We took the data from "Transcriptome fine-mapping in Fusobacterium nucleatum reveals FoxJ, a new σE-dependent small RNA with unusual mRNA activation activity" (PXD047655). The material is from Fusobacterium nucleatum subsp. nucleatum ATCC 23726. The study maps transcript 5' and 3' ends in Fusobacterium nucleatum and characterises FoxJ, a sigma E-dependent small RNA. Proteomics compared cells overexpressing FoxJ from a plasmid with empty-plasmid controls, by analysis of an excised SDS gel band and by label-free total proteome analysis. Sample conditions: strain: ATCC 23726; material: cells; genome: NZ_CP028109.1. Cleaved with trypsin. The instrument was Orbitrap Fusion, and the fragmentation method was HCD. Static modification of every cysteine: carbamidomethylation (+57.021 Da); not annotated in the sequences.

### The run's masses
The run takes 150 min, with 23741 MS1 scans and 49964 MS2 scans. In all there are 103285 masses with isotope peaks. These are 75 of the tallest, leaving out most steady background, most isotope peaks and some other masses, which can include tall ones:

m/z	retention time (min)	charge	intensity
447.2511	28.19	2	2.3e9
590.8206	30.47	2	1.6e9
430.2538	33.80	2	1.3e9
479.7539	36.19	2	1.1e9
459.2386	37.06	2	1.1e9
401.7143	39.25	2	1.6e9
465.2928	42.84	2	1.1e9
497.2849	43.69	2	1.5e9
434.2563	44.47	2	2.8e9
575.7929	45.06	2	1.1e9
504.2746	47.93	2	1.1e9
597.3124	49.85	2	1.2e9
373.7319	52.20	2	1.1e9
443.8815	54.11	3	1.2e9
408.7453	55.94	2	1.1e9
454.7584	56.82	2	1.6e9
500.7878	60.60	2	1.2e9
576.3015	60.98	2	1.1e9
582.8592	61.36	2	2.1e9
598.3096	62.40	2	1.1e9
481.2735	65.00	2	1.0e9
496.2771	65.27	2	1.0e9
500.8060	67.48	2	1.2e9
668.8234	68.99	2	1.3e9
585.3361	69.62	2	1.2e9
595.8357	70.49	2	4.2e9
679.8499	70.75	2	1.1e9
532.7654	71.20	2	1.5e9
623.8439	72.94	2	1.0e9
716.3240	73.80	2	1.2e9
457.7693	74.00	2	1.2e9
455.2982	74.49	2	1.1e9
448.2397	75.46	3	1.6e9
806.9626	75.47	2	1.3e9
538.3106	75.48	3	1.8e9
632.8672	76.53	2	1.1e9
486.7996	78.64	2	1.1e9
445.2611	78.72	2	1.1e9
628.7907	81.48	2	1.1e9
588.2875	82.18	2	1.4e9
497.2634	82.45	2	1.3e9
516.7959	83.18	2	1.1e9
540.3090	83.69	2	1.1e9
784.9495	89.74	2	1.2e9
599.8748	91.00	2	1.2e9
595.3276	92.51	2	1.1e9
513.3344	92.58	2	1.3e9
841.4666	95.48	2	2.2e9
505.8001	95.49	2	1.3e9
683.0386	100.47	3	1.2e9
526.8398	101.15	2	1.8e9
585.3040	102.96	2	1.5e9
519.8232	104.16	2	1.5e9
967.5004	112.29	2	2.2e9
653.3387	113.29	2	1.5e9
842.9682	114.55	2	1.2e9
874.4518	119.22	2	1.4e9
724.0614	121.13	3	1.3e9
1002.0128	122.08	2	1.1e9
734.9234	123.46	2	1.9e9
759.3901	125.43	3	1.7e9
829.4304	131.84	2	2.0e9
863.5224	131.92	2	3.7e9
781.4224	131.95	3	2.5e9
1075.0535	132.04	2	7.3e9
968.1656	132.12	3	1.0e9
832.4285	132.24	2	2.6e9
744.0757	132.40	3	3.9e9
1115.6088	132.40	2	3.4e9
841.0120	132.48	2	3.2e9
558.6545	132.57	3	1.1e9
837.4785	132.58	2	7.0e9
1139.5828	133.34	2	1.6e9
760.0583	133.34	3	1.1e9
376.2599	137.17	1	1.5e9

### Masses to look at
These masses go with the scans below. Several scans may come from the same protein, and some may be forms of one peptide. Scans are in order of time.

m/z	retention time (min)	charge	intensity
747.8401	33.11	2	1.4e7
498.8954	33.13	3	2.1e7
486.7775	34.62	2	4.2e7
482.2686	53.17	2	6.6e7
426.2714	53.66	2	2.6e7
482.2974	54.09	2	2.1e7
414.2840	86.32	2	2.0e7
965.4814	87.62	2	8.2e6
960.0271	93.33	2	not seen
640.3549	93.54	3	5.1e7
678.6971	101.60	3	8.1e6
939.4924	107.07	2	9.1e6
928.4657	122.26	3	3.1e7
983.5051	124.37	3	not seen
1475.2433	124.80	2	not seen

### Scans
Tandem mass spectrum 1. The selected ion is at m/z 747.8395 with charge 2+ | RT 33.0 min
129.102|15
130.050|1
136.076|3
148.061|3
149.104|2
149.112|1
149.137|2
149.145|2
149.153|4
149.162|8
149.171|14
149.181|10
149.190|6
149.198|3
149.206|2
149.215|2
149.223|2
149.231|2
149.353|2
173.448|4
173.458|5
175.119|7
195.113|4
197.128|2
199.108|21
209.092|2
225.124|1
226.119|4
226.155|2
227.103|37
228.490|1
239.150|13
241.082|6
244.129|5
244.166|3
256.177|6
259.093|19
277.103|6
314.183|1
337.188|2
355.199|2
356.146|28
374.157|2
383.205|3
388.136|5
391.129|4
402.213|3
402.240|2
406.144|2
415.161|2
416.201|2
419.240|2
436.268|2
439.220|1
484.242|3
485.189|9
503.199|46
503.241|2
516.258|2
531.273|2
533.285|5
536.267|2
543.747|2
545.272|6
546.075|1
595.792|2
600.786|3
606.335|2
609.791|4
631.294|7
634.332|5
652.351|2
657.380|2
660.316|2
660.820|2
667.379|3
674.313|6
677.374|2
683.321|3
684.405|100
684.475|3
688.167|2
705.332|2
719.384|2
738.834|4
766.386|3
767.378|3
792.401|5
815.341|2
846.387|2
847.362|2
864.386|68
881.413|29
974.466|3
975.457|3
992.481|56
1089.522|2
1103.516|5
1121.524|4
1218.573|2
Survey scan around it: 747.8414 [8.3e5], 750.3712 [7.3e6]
Ion assignments: 148.06 [y1 +E], 277.10 [y2 +E], 406.14 [y3 +E], 503.20 [y4 +P], 631.29 [y5 +K], 256.18 [b2 +VR], 419.24 [b3 +Y], 533.29 [b4 +N], 634.33 [b5 +T], 864.39 [b7 +DD], 992.48 [b8 +K], 545.27 [b9++ +P], 1218.57 [b10 +E], 609.79 [b10++], 674.31 [b11++ +E], 130.05 [y1-H2O], 259.09 [y2-H2O], 388.14 [y3-H2O], 485.19 [y4-H2O], 239.15 [b2-NH3], 402.21 [b3-NH3], 516.26 [b4-NH3], 847.36 [b7-NH3], 974.47 [b8-H2O], 975.46 [b8-NH3], 536.27 [b9-H2O++], 600.79 [b10-H2O++], 606.34 [a5], 738.83 [parent-H2O++], 199.11 [internal-PE-CO], 209.09 [internal-PE-H2O], 226.16 [internal-KP], 227.10 [internal-PE], 244.13 [internal-DK], 337.19 [internal-KPE-H2O], 355.20 [internal-KPE], 356.15 [internal-PEE], 484.24 [internal-KPEE], 136.08 [Imm-Y]
Possible identities:
#1 VRYNTDDKPEEE (near certain, 99%)

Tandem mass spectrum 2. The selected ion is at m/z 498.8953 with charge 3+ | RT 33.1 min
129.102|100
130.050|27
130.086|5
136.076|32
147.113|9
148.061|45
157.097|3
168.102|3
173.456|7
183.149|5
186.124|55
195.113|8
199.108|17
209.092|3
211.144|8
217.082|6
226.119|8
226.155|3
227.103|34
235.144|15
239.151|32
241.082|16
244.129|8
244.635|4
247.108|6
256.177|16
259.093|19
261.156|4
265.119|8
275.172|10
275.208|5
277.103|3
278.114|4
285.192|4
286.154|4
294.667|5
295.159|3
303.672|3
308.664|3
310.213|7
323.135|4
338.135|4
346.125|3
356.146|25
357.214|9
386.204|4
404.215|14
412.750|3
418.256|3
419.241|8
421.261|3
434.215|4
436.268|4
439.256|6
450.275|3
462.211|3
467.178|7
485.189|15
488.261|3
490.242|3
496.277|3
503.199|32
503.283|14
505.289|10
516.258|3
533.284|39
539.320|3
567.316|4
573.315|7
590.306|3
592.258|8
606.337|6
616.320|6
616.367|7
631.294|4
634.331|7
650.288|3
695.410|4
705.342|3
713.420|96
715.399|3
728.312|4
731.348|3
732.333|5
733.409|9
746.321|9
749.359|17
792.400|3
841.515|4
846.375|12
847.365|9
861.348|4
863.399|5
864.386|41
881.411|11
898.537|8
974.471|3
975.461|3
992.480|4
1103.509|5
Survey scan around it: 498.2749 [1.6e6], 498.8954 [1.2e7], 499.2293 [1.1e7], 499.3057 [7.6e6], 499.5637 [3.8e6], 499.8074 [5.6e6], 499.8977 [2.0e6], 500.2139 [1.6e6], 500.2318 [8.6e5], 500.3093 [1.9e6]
Same neutral mass as scan 1, at another charge and at about the same time. Recurring here: scan 1's b4, b5, b7, b8, y1, y2, y4 and y5.
Ion assignments: 148.06 [y1 +E], 277.10 [y2 +E], 503.20 [y4 +PE], 631.29 [y5 +K], 746.32 [y6 +D], 861.35 [y7 +D], 256.18 [b2 +VR], 419.24 [b3 +Y], 533.28 [b4 +N], 634.33 [b5 +T], 749.36 [b6 +D], 864.39 [b7 +D], 992.48 [b8 +K], 130.05 [y1-H2O], 259.09 [y2-H2O], 485.19 [y4-H2O], 728.31 [y6-H2O], 239.15 [b2-NH3], 516.26 [b4-NH3], 616.32 [b5-H2O], 308.66 [b5-H2O++], 731.35 [b6-H2O], 732.33 [b6-NH3], 846.38 [b7-H2O], 847.37 [b7-NH3], 974.47 [b8-H2O], 975.46 [b8-NH3], 505.29 [a4], 606.34 [a5], 338.14 [internal-PEE-H2O], 356.15 [internal-PEE], 434.22 [internal-RYN], 136.08 [Imm-Y]
Possible identities:
#1 VRYNTDDKPEEE (near certain, 99%)

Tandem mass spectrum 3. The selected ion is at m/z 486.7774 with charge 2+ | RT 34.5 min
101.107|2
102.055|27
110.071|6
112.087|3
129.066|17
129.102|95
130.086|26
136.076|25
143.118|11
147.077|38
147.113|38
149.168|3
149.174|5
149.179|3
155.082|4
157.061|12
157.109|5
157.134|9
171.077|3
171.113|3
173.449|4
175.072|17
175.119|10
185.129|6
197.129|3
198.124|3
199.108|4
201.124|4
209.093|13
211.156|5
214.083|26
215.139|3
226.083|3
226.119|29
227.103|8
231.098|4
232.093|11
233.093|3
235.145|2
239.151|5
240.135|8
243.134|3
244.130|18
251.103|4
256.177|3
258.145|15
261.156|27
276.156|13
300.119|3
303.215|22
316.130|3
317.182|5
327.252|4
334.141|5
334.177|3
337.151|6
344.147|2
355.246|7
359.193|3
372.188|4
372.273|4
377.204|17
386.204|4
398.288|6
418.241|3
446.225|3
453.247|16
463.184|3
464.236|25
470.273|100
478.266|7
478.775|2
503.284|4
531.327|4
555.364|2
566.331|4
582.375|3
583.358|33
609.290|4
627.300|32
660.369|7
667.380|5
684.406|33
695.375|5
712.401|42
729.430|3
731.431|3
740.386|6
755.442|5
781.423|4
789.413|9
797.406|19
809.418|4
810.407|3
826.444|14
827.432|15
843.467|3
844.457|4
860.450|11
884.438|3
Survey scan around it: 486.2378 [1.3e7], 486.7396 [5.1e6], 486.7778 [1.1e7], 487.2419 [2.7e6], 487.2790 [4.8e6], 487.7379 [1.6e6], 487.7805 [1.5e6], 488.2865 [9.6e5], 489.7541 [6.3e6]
Ion assignments: 147.11 [y1 +K], 261.16 [y2 +N], 503.28 [y4 +LE], 359.19 [y6++ +VD], 256.18 [b2 +RV], 355.25 [b3 +V], 470.27 [b4 +D], 583.36 [b5 +L], 712.40 [b6 +E], 826.44 [b7 +N], 129.10 [y1-H2O], 130.09 [y1-NH3], 244.13 [y2-NH3], 372.19 [y3-H2O], 239.15 [b2-NH3], 453.25 [b4-NH3], 566.33 [b5-NH3], 695.38 [b6-NH3], 809.42 [b7-NH3], 327.25 [a3], 555.36 [a5], 684.41 [a6], 478.27 [parent-NH3++], 101.11 [Imm-K], 102.06 [Imm-E], 112.09 [Imm-R-NH3]
Possible identities:
#1 RVVDLENK (near certain, 99%)
Probable second peptide in the scan: SSGLYSTEK (2+), giving 175.07 [b2], 232.09 [b3], 276.16 [y2], 377.20 [y3], 464.24 [y4], 627.30 [y5], 740.39 [y6], 797.41 [y7], 884.44 [y8]

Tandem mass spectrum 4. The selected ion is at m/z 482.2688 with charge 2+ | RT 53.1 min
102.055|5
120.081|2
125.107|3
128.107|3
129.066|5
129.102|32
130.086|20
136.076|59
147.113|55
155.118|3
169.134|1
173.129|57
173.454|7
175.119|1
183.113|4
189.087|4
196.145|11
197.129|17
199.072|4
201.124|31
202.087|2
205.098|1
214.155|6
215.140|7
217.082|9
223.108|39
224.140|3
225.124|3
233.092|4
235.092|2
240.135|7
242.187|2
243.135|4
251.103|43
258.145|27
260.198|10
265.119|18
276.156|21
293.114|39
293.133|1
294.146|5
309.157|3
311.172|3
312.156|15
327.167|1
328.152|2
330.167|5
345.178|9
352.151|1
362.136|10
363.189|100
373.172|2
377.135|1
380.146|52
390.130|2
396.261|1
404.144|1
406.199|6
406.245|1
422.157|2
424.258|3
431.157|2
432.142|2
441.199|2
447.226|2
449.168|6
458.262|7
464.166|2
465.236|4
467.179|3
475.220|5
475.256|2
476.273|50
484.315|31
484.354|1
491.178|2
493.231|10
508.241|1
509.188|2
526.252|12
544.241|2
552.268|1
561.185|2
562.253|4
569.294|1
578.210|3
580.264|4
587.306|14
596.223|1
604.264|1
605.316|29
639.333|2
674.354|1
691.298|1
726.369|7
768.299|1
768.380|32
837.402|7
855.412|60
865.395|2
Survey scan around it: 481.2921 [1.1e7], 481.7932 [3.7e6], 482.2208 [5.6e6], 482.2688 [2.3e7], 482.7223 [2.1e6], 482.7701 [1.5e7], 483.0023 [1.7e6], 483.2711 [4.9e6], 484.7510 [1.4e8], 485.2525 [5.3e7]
Ion assignments: none
Possible identities: unidentified

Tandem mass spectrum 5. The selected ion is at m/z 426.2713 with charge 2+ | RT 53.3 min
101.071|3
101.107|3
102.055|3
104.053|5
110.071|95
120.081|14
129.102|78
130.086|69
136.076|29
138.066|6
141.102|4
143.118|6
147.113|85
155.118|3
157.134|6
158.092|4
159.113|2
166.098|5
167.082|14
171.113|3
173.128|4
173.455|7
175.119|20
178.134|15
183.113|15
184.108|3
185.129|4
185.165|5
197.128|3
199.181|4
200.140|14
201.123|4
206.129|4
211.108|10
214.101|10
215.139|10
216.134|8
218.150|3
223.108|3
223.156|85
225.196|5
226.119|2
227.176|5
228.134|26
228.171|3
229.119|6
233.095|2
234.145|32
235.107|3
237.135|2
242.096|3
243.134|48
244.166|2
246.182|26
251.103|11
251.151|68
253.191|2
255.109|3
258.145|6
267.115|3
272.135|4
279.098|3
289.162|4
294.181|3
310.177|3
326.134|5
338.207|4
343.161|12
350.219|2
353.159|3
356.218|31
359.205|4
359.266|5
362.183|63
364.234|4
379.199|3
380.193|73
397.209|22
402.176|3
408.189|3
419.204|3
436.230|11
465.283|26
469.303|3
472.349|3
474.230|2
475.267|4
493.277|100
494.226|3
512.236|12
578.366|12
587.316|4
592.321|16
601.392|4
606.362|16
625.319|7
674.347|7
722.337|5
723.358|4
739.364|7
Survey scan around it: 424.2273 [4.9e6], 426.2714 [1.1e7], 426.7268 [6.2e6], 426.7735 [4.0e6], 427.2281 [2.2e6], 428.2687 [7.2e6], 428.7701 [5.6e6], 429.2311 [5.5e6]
Ion assignments: 147.11 [y1 +K], 246.18 [y2 +V], 359.27 [y3 +I], 472.35 [y4 +I], 601.39 [y5 +E], 251.15 [b2 +HI], 380.19 [b3 +E], 493.28 [b4 +I], 606.36 [b5 +I], 129.10 [y1-H2O], 130.09 [y1-NH3], 228.17 [y2-H2O], 362.18 [b3-H2O], 475.27 [b4-H2O], 223.16 [a2], 465.28 [a4], 578.37 [a5], 199.18 [internal-II-CO], 215.14 [internal-IE-CO], 227.18 [internal-II], 243.13 [internal-IE], 338.21 [internal-IEI-H2O], 356.22 [internal-IEI], 469.30 [internal-IEII], 101.11 [Imm-K], 102.06 [Imm-E], 110.07 [Imm-H]
Possible identities:
#1 HIEIIVK (near certain, 99%)

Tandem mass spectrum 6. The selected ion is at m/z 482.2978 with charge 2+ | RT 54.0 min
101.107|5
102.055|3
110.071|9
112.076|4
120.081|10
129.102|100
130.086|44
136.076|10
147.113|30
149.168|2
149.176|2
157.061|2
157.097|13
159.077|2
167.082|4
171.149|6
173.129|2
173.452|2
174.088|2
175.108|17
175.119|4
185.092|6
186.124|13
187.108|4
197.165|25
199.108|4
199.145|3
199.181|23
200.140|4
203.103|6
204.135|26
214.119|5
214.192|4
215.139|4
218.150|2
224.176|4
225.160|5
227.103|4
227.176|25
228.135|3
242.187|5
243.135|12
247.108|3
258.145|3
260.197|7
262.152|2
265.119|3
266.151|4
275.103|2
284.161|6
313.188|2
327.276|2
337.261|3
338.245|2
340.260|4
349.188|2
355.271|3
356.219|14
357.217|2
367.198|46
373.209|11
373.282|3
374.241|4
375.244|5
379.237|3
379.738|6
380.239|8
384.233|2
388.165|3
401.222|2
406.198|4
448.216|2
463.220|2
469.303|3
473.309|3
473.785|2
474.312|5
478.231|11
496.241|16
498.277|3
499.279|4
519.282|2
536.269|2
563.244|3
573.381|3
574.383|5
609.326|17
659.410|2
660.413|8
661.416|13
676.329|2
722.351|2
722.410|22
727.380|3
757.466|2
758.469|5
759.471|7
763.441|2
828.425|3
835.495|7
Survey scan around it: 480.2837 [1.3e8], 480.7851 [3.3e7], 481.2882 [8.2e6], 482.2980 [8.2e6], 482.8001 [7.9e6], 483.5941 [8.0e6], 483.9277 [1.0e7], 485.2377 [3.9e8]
Ion assignments: 147.11 [y1 +K], 204.14 [y2 +G], 367.20 [y3 +Y], 496.24 [y4 +E], 609.33 [y5 +L], 722.41 [y6 +I], 835.50 [y7 +I], 242.19 [b2 +KI], 355.27 [b3 +I], 129.10 [y1-H2O], 130.09 [y1-NH3], 186.12 [y2-H2O], 187.11 [y2-NH3], 349.19 [y3-H2O], 478.23 [y4-H2O], 224.18 [b2-H2O], 225.16 [b2-NH3], 337.26 [b3-H2O], 338.25 [b3-NH3], 101.11 [a1], 214.19 [a2], 327.28 [a3], 473.79 [parent-NH3++], 340.26 [internal-IIL], 356.22 [internal-ILE], 406.20 [internal-LEY], 463.22 [internal-LEYG], 469.30 [internal-IILE], 519.28 [internal-ILEY], 102.06 [Imm-E], 136.08 [Imm-Y]
Possible identities:
#1 KIILEYGK (near certain, 99%)

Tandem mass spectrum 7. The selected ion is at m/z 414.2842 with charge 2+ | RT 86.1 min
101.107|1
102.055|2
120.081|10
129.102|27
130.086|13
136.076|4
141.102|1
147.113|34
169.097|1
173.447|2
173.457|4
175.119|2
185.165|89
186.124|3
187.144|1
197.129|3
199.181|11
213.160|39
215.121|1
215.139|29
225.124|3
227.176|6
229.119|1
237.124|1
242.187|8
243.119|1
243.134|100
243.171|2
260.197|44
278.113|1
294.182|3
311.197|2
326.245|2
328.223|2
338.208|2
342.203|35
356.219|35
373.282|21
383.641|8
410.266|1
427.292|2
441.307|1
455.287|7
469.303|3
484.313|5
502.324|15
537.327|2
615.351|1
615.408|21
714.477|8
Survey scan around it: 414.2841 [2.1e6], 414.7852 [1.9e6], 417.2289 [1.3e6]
Ion assignments: 147.11 [y1 +K], 260.20 [y2 +L], 373.28 [y3 +I], 502.32 [y4 +E], 615.41 [y5 +I], 714.48 [y6 +V], 213.16 [b2 +IV], 326.25 [b3 +I], 455.29 [b4 +E], 129.10 [y1-H2O], 130.09 [y1-NH3], 242.19 [y2-H2O], 243.17 [y2-NH3], 484.31 [y4-H2O], 185.17 [a2], 427.29 [a4], 199.18 [internal-IL-CO], 215.14 [internal-IE-CO], 225.12 [internal-IE-H2O], 227.18 [internal-IL], 243.13 [internal-IE], 338.21 [internal-IEI-H2O], 342.20 [internal-VIE], 356.22 [internal-IEI], 469.30 [internal-IEIL], 101.11 [Imm-K], 102.06 [Imm-E]
Possible identities:
#1 IVIEILK (very likely, 95%)

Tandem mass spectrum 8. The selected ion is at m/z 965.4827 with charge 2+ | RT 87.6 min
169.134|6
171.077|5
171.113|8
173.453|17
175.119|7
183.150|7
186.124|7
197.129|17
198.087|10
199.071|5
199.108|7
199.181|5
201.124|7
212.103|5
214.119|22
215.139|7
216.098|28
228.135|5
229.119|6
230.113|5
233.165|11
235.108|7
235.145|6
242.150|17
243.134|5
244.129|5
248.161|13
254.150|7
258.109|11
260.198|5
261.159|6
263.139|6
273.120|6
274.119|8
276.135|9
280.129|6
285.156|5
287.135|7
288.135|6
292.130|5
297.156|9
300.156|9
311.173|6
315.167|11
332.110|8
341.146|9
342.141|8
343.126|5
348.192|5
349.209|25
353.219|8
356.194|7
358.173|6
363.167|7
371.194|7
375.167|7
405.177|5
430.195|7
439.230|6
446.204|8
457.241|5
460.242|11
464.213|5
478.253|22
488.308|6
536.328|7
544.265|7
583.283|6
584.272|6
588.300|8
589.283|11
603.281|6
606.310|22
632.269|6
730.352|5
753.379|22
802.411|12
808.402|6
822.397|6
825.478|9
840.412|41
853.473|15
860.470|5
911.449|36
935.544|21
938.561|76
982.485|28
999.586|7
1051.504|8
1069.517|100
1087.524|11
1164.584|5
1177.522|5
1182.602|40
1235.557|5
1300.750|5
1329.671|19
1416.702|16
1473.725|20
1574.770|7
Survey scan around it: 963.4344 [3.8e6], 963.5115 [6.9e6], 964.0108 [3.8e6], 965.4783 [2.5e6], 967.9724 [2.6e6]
Ion assignments: 248.16 [y2 +TK], 349.21 [y3 +T], 478.25 [y4 +E], 606.31 [y5 +Q], 753.38 [y6 +F], 840.41 [y7 +S], 911.45 [y8 +A], 982.49 [y9 +A], 1069.52 [y10 +S], 1182.60 [y11 +I], 1329.67 [y12 +F], 1416.70 [y13 +S], 1473.73 [y14 +G], 1574.77 [y15 +T], 242.15 [b3 +AAV], 356.19 [b4 +N], 457.24 [b5 +T], 460.24 [y4-H2O], 588.30 [y5-H2O], 589.28 [y5-NH3], 822.40 [y7-H2O], 1051.50 [y10-H2O], 1164.58 [y11-H2O], 439.23 [b5-H2O], 583.28 [b7-H2O], 584.27 [b7-NH3], 730.35 [b8-H2O], 171.11 [internal-AV], 186.12 [internal-VN-CO], 198.09 [internal-NT-H2O], 201.12 [internal-IS], 212.10 [internal-SAA-H2O], 214.12 [internal-VN], 216.10 [internal-NT], 230.11 [internal-SAA], 233.17 [internal-FI-CO], 235.11 [internal-SF], 258.11 [internal-QE], 261.16 [internal-FI], 273.12 [internal-NTG], 274.12 [internal-GSF-H2O], 276.14 [internal-FQ], 285.16 [internal-AVN], 292.13 [internal-GSF], 297.16 [internal-VNT-H2O], 315.17 [internal-VNT], 348.19 [internal-SFI], 363.17 [internal-SFQ], 405.18 [internal-FQE]
Possible identities:
#1 AAVNTGSFISAASFQETTK (near certain, 99%)

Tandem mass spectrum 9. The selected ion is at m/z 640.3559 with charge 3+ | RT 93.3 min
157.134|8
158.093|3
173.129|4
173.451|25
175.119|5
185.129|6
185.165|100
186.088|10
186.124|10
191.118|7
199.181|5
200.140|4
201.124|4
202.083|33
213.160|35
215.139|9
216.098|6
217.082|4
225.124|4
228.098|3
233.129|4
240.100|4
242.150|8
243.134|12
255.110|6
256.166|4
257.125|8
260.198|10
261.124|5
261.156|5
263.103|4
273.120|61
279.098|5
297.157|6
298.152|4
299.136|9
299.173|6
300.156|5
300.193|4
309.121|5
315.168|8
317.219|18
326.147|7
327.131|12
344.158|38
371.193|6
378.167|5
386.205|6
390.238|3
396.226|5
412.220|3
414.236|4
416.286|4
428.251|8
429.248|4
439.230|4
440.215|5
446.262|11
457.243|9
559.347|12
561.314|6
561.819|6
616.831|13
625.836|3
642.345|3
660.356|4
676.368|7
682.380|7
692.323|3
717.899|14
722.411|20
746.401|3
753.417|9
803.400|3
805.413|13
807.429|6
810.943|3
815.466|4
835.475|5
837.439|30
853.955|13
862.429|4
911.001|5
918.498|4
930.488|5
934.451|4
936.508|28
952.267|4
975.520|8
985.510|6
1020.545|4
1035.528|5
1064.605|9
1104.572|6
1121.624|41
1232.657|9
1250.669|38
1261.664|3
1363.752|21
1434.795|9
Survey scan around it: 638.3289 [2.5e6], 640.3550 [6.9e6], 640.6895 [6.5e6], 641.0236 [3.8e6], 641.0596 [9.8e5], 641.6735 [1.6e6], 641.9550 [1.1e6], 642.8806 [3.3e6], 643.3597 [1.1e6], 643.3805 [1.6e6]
Ion assignments: 260.20 [y2 +LK], 317.22 [y3 +G], 446.26 [y4 +E], 559.35 [y5 +L], 722.41 [y6 +Y], 837.44 [y7 +D], 936.51 [y8 +V], 1064.61 [y9 +K], 1121.62 [y10 +G], 561.31 [y10++], 1250.67 [y11 +E], 625.84 [y11++], 1363.75 [y12 +I], 682.38 [y12++], 1434.80 [y13 +A], 717.90 [y13++], 753.42 [y14++ +A], 853.96 [y16++ +SN], 213.16 [b2 +VL], 300.19 [b3 +S], 414.24 [b4 +N], 428.25 [y4-H2O], 918.50 [y8-H2O], 1232.66 [y11-H2O], 616.83 [y11-H2O++], 396.23 [b4-H2O], 185.17 [a2], 157.13 [internal-AI-CO], 158.09 [internal-NA-CO], 173.13 [internal-LS-CO], 185.13 [internal-AI], 186.09 [internal-NA], 186.12 [internal-GK], 201.12 [internal-LS], 202.08 [internal-SN], 215.14 [internal-IE-CO], 225.12 [internal-IE-H2O], 243.13 [internal-IE], 255.11 [internal-SNA-H2O], 256.17 [internal-AAI], 257.13 [internal-NAA], 273.12 [internal-SNA], 279.10 [internal-DY], 297.16 [internal-LSN-H2O], 300.16 [internal-IEG], 315.17 [internal-LSN], 344.16 [internal-SNAA], 371.19 [internal-AIEG], 378.17 [internal-VDY], 386.21 [internal-LSNA], 561.82 [y10++ M+1]
Possible identities:
#1 VLSNAAIEGKVDYLEGLK (near certain, 99%)

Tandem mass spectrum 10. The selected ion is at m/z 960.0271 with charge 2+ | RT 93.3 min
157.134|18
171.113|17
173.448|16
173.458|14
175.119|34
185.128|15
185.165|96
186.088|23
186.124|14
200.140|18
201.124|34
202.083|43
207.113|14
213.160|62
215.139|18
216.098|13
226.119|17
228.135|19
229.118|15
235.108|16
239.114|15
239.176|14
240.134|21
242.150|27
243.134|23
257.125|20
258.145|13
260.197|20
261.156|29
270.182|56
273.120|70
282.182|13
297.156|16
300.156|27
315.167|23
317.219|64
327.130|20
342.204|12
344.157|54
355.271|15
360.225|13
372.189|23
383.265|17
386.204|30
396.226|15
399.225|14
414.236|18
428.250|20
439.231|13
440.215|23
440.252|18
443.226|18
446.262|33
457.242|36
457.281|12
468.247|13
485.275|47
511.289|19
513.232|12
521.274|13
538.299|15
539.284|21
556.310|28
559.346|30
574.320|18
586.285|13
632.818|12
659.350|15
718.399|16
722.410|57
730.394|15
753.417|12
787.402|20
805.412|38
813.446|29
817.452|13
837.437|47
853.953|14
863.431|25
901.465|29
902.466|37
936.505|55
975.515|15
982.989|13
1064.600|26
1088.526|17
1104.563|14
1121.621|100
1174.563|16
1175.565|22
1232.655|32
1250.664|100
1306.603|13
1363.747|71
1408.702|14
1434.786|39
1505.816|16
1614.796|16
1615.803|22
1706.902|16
Same neutral mass as scan 9, in a different charge state and at about the same time. Shared peaks include scan 9's y8, y9, y10, y11, y12, y13, y14++ and y16++.
Ion assignments: 260.20 [y2 +LK], 317.22 [y3 +G], 446.26 [y4 +E], 559.35 [y5 +L], 722.41 [y6 +Y], 837.44 [y7 +D], 936.51 [y8 +V], 1064.60 [y9 +K], 1121.62 [y10 +G], 1250.66 [y11 +E], 1363.75 [y12 +I], 1434.79 [y13 +A], 1505.82 [y14 +A], 753.42 [y14++], 1706.90 [y16 +SN], 853.95 [y16++], 213.16 [b2 +VL], 414.24 [b4 +SN], 485.28 [b5 +A], 556.31 [b6 +A], 428.25 [y4-H2O], 1232.66 [y11-H2O], 282.18 [b3-H2O], 396.23 [b4-H2O], 468.25 [b5-NH3], 538.30 [b6-H2O], 539.28 [b6-NH3], 185.17 [a2], 457.28 [a5], 157.13 [internal-AI-CO], 171.11 [internal-GL], 185.13 [internal-AI], 186.09 [internal-NA], 186.12 [internal-GK], 201.12 [internal-LS], 202.08 [internal-SN], 215.14 [internal-IE-CO], 243.13 [internal-IE], 257.13 [internal-NAA], 273.12 [internal-SNA], 297.16 [internal-LSN-H2O], 300.16 [internal-IEG], 315.17 [internal-LSN], 344.16 [internal-SNAA], 386.20 [internal-LSNA]
Possible identities:
#1 VLSNAAIEGKVDYLEGLK (near certain, 99%)

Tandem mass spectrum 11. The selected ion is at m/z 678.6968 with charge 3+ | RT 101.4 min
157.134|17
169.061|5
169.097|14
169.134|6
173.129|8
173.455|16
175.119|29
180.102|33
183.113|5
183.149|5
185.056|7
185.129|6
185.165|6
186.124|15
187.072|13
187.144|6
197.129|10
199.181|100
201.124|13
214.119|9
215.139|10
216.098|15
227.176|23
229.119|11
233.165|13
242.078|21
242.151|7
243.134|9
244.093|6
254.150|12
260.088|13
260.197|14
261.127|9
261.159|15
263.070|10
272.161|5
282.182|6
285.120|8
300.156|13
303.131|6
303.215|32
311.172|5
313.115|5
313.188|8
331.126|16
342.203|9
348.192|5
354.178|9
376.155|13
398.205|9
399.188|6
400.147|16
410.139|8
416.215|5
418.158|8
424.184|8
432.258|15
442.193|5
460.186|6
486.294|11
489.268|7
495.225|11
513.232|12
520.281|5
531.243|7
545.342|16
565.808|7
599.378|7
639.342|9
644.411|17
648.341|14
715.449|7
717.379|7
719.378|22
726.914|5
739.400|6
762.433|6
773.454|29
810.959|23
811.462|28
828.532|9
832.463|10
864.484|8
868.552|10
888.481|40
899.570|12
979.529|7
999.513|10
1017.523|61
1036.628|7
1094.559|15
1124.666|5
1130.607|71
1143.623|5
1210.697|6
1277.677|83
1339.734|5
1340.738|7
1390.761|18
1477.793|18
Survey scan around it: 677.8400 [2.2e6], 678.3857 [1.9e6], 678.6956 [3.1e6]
Ion assignments: 175.12 [y1 +R], 303.22 [y2 +K], 432.26 [y3 +E], 545.34 [y4 +I], 644.41 [y5 +V], 773.45 [y6 +E], 888.48 [y7 +D], 1017.52 [y8 +E], 1130.61 [y9 +L], 565.81 [y9++], 1277.68 [y10 +F], 639.34 [y10++], 1390.76 [y11 +L], 1477.79 [y12 +S], 739.40 [y12++], 227.18 [b2 +II], 342.20 [b3 +D], 999.51 [y8-H2O], 199.18 [a2], 173.13 [internal-SL-CO], 183.11 [internal-SL-H2O], 201.12 [internal-SL], 215.14 [internal-LE-CO], 216.10 [internal-SGA], 229.12 [internal-ID], 233.17 [internal-LF-CO], 242.08 [internal-DSG-H2O], 243.13 [internal-LE], 254.15 [internal-ASL-H2O], 260.09 [internal-DSG], 261.16 [internal-LF], 272.16 [internal-ASL], 303.13 [internal-SGAS], 331.13 [internal-DSGA], 348.19 [internal-SLF]
Possible identities:
#1 IIDSGASLFLEDEVIEKR (near certain, 99%)

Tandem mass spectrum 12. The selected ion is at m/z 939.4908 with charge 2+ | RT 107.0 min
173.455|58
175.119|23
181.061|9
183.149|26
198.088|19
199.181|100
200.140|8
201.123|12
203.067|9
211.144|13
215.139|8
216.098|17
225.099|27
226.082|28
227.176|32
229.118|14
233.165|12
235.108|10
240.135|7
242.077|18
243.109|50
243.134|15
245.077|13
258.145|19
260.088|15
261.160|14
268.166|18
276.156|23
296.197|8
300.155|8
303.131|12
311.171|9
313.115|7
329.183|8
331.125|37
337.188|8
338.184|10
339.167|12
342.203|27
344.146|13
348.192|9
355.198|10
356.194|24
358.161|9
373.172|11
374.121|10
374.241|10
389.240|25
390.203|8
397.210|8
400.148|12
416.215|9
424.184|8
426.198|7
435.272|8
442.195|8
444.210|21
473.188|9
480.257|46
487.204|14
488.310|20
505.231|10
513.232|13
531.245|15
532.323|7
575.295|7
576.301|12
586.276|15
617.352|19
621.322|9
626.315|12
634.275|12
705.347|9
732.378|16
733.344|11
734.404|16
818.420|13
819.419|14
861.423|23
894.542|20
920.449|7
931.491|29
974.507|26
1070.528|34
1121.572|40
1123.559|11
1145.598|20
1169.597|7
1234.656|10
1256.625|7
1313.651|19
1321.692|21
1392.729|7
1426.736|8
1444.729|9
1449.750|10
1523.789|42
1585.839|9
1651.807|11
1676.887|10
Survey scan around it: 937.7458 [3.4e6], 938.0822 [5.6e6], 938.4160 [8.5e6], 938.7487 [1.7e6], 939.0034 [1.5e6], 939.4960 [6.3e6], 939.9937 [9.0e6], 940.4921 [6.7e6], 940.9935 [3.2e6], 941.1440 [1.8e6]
Compared with scan 11, this peptide measures about 156.10 Da lighter. Shared peaks include that scan's b2 and b3. Shifted by that mass: that scan's y3 to 276.16 (y2 here), y4 to 389.24 (y3 here), y5 to 488.31 (y4 here), y6 to 617.35 (y5 here), y7 to 732.38 (y6 here).
Ion assignments: 276.16 [y2 +EK], 389.24 [y3 +I], 488.31 [y4 +V], 617.35 [y5 +E], 732.38 [y6 +D], 861.42 [y7 +E], 974.51 [y8 +L], 1121.57 [y9 +F], 1234.66 [y10 +L], 1321.69 [y11 +S], 1392.73 [y12 +A], 1449.75 [y13 +G], 1651.81 [y15 +DS], 227.18 [b2 +II], 342.20 [b3 +D], 258.15 [y2-H2O], 626.32 [b7-H2O], 199.18 [a2], 198.09 [internal-SGA-H2O], 216.10 [internal-SGA], 242.08 [internal-DSG-H2O], 260.09 [internal-DSG], 303.13 [internal-SGAS], 329.18 [internal-GASL], 331.13 [internal-DSGA], 344.15 [internal-DEV], 348.19 [internal-SLF], 358.16 [internal-LED], 373.17 [internal-IDSG], 374.12 [internal-EDE], 390.20 [internal-FLE], 473.19 [internal-EDEV], 487.20 [internal-LEDE], 505.23 [internal-FLED]
Possible identities:
#1 IIDSGASLFLEDEVIEK (near certain, 99%)

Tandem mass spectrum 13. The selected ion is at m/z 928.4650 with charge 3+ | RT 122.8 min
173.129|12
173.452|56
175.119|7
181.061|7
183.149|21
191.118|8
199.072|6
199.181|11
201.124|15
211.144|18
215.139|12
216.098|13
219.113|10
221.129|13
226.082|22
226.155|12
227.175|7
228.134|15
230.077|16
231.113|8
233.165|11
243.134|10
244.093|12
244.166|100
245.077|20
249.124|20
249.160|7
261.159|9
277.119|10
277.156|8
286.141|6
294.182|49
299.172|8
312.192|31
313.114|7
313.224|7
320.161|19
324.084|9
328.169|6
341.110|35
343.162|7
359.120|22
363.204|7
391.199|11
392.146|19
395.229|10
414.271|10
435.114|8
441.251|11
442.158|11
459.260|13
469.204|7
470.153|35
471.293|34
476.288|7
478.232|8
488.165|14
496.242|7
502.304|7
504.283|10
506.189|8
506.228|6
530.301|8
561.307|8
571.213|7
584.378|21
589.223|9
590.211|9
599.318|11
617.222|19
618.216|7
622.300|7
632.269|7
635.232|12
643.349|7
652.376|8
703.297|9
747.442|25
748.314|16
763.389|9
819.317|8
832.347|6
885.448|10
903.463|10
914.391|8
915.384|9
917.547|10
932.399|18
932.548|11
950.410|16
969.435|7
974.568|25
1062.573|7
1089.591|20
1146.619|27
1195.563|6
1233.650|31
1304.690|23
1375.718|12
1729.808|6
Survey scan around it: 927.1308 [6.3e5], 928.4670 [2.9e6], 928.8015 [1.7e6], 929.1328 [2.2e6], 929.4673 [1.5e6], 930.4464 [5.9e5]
Ion assignments: none
Possible identities: no confident match

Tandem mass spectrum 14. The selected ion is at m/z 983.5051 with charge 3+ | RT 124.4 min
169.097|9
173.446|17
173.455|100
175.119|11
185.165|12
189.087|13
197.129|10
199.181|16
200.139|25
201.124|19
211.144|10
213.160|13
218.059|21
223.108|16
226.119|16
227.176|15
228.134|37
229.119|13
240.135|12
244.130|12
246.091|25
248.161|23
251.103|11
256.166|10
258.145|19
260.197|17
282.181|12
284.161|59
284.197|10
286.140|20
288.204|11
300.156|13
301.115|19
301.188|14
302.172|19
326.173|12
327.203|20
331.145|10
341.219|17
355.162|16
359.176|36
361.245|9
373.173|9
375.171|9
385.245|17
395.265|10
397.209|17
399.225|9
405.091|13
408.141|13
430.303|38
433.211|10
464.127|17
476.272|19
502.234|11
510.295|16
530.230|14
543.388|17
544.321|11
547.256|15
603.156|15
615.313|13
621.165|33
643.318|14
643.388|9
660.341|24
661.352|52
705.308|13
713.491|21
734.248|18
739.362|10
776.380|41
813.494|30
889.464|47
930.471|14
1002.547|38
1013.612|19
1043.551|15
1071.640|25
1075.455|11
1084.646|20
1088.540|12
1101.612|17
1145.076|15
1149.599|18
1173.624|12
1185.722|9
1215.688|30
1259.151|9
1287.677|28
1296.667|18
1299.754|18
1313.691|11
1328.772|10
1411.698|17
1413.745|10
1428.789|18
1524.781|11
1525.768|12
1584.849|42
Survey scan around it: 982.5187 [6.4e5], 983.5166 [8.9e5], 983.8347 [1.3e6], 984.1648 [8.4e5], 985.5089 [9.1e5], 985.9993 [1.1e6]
Ion assignments: 248.16 [y2 +TK], 361.25 [y3 +I], 476.27 [y4 +D], 661.35 [y6 +GQ], 776.38 [y7 +D], 889.46 [y8 +L], 1002.55 [y9 +I], 1101.61 [y10 +V], 1287.68 [y12 +GE], 1584.85 [y15 +PSI], 1088.54 [y20++], 1145.08 [y21++ +I], 189.09 [b2 +ST], 302.17 [b3 +I], 433.21 [b4 +M], 547.26 [b5 +N], 660.34 [b6 +I], 284.16 [b3-H2O], 530.23 [b5-NH3], 643.32 [b6-NH3], 240.14 [internal-SIG-H2O], 258.15 [internal-SIG], 284.20 [internal-IIG], 300.16 [internal-IGE], 301.12 [internal-DGQ], 331.15 [internal-IGC], 341.22 [internal-NII], 359.18 [internal-IMN], 375.17 [internal-MDK], 399.23 [internal-IGEV], 464.13 [internal-GCMD]
Possible identities:
#1 STIMNIIGCMDKPSIGEVILDGQDITK (very likely, 90%)
Probable second peptide in the scan: DGISYEDLTQEGIIGLIK (2+), giving 260.20 [y2], 286.14 [b3], 373.17 [b4], 430.30 [y4], 543.39 [y5], 713.49 [y7], 1071.64 [y10], 1299.75 [y12], 1428.79 [y13]

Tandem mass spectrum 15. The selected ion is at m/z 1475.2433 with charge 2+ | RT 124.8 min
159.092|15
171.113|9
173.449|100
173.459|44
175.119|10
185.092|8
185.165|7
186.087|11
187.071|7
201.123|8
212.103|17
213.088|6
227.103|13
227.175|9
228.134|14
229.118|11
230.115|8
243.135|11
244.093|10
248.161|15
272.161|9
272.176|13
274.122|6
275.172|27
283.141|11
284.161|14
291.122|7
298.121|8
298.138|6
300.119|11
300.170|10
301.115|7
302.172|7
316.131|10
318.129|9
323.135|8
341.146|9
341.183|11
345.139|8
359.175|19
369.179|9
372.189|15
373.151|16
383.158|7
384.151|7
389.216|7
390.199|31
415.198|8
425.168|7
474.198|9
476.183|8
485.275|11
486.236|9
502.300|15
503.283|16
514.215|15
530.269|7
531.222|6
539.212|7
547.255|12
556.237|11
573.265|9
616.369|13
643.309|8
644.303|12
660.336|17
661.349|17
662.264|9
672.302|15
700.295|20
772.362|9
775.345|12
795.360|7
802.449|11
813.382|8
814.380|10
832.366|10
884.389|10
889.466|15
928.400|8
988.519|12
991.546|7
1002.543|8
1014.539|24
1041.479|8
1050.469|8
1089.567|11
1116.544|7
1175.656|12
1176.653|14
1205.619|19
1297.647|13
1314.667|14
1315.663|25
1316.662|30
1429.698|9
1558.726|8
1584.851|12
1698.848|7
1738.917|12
Ion assignments: 248.16 [y2 +TK], 661.35 [y6], 889.47 [y8 +LD], 1002.54 [y9 +I], 1584.85 [y15], 302.17 [b3 +STI], 547.26 [b5 +MN], 660.34 [b6 +I], 1315.66 [y24-NH3++], 284.16 [b3-H2O], 415.20 [b4-H2O], 643.31 [b6-NH3]
Possible identities:
#1 STIMNIIGCMDKPSIGEVILDGQDITK via the M+1 peak (very likely, 90%)

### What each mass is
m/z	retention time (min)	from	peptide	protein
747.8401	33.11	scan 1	VRYNTDDKPEEE	rpoC
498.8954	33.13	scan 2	VRYNTDDKPEEE	rpoC
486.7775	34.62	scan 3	RVVDLENK	rpoC
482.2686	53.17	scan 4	unlabelled	-
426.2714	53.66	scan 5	HIEIIVK	rpoC
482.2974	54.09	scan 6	KIILEYGK	macB
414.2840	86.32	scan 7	IVIEILK	macB
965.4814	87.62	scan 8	AAVNTGSFISAASFQETTK	rpoC
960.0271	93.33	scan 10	VLSNAAIEGKVDYLEGLK	rpoC
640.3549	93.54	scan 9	VLSNAAIEGKVDYLEGLK	rpoC
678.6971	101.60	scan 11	IIDSGASLFLEDEVIEKR	rpoC
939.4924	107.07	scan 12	IIDSGASLFLEDEVIEK	rpoC
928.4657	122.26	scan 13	unlabelled	-
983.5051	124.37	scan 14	STIMNIIGCMDKPSIGEVILDGQDITK	macB
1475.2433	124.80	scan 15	STIMNIIGCMDKPSIGEVILDGQDITK via the M+1 peak	macB

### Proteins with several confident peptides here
- Scans 1, 2, 3, 5, 8, 9, 10, 11 and 12: 7 peptides of DNA-directed RNA polymerase subunit beta' (rpoC, Q8RHI7). These scans cover residues 1189-1195, 1203-1227, 1249-1285 and 1308-1319 of its 1319 residues.
- Scans 6, 7, 14 and 15: 3 peptides of ABC transporter, ATP-binding protein (macB, D5RCB2). These scans cover residues 47-73, 178-184 and 209-216 of its 224 residues.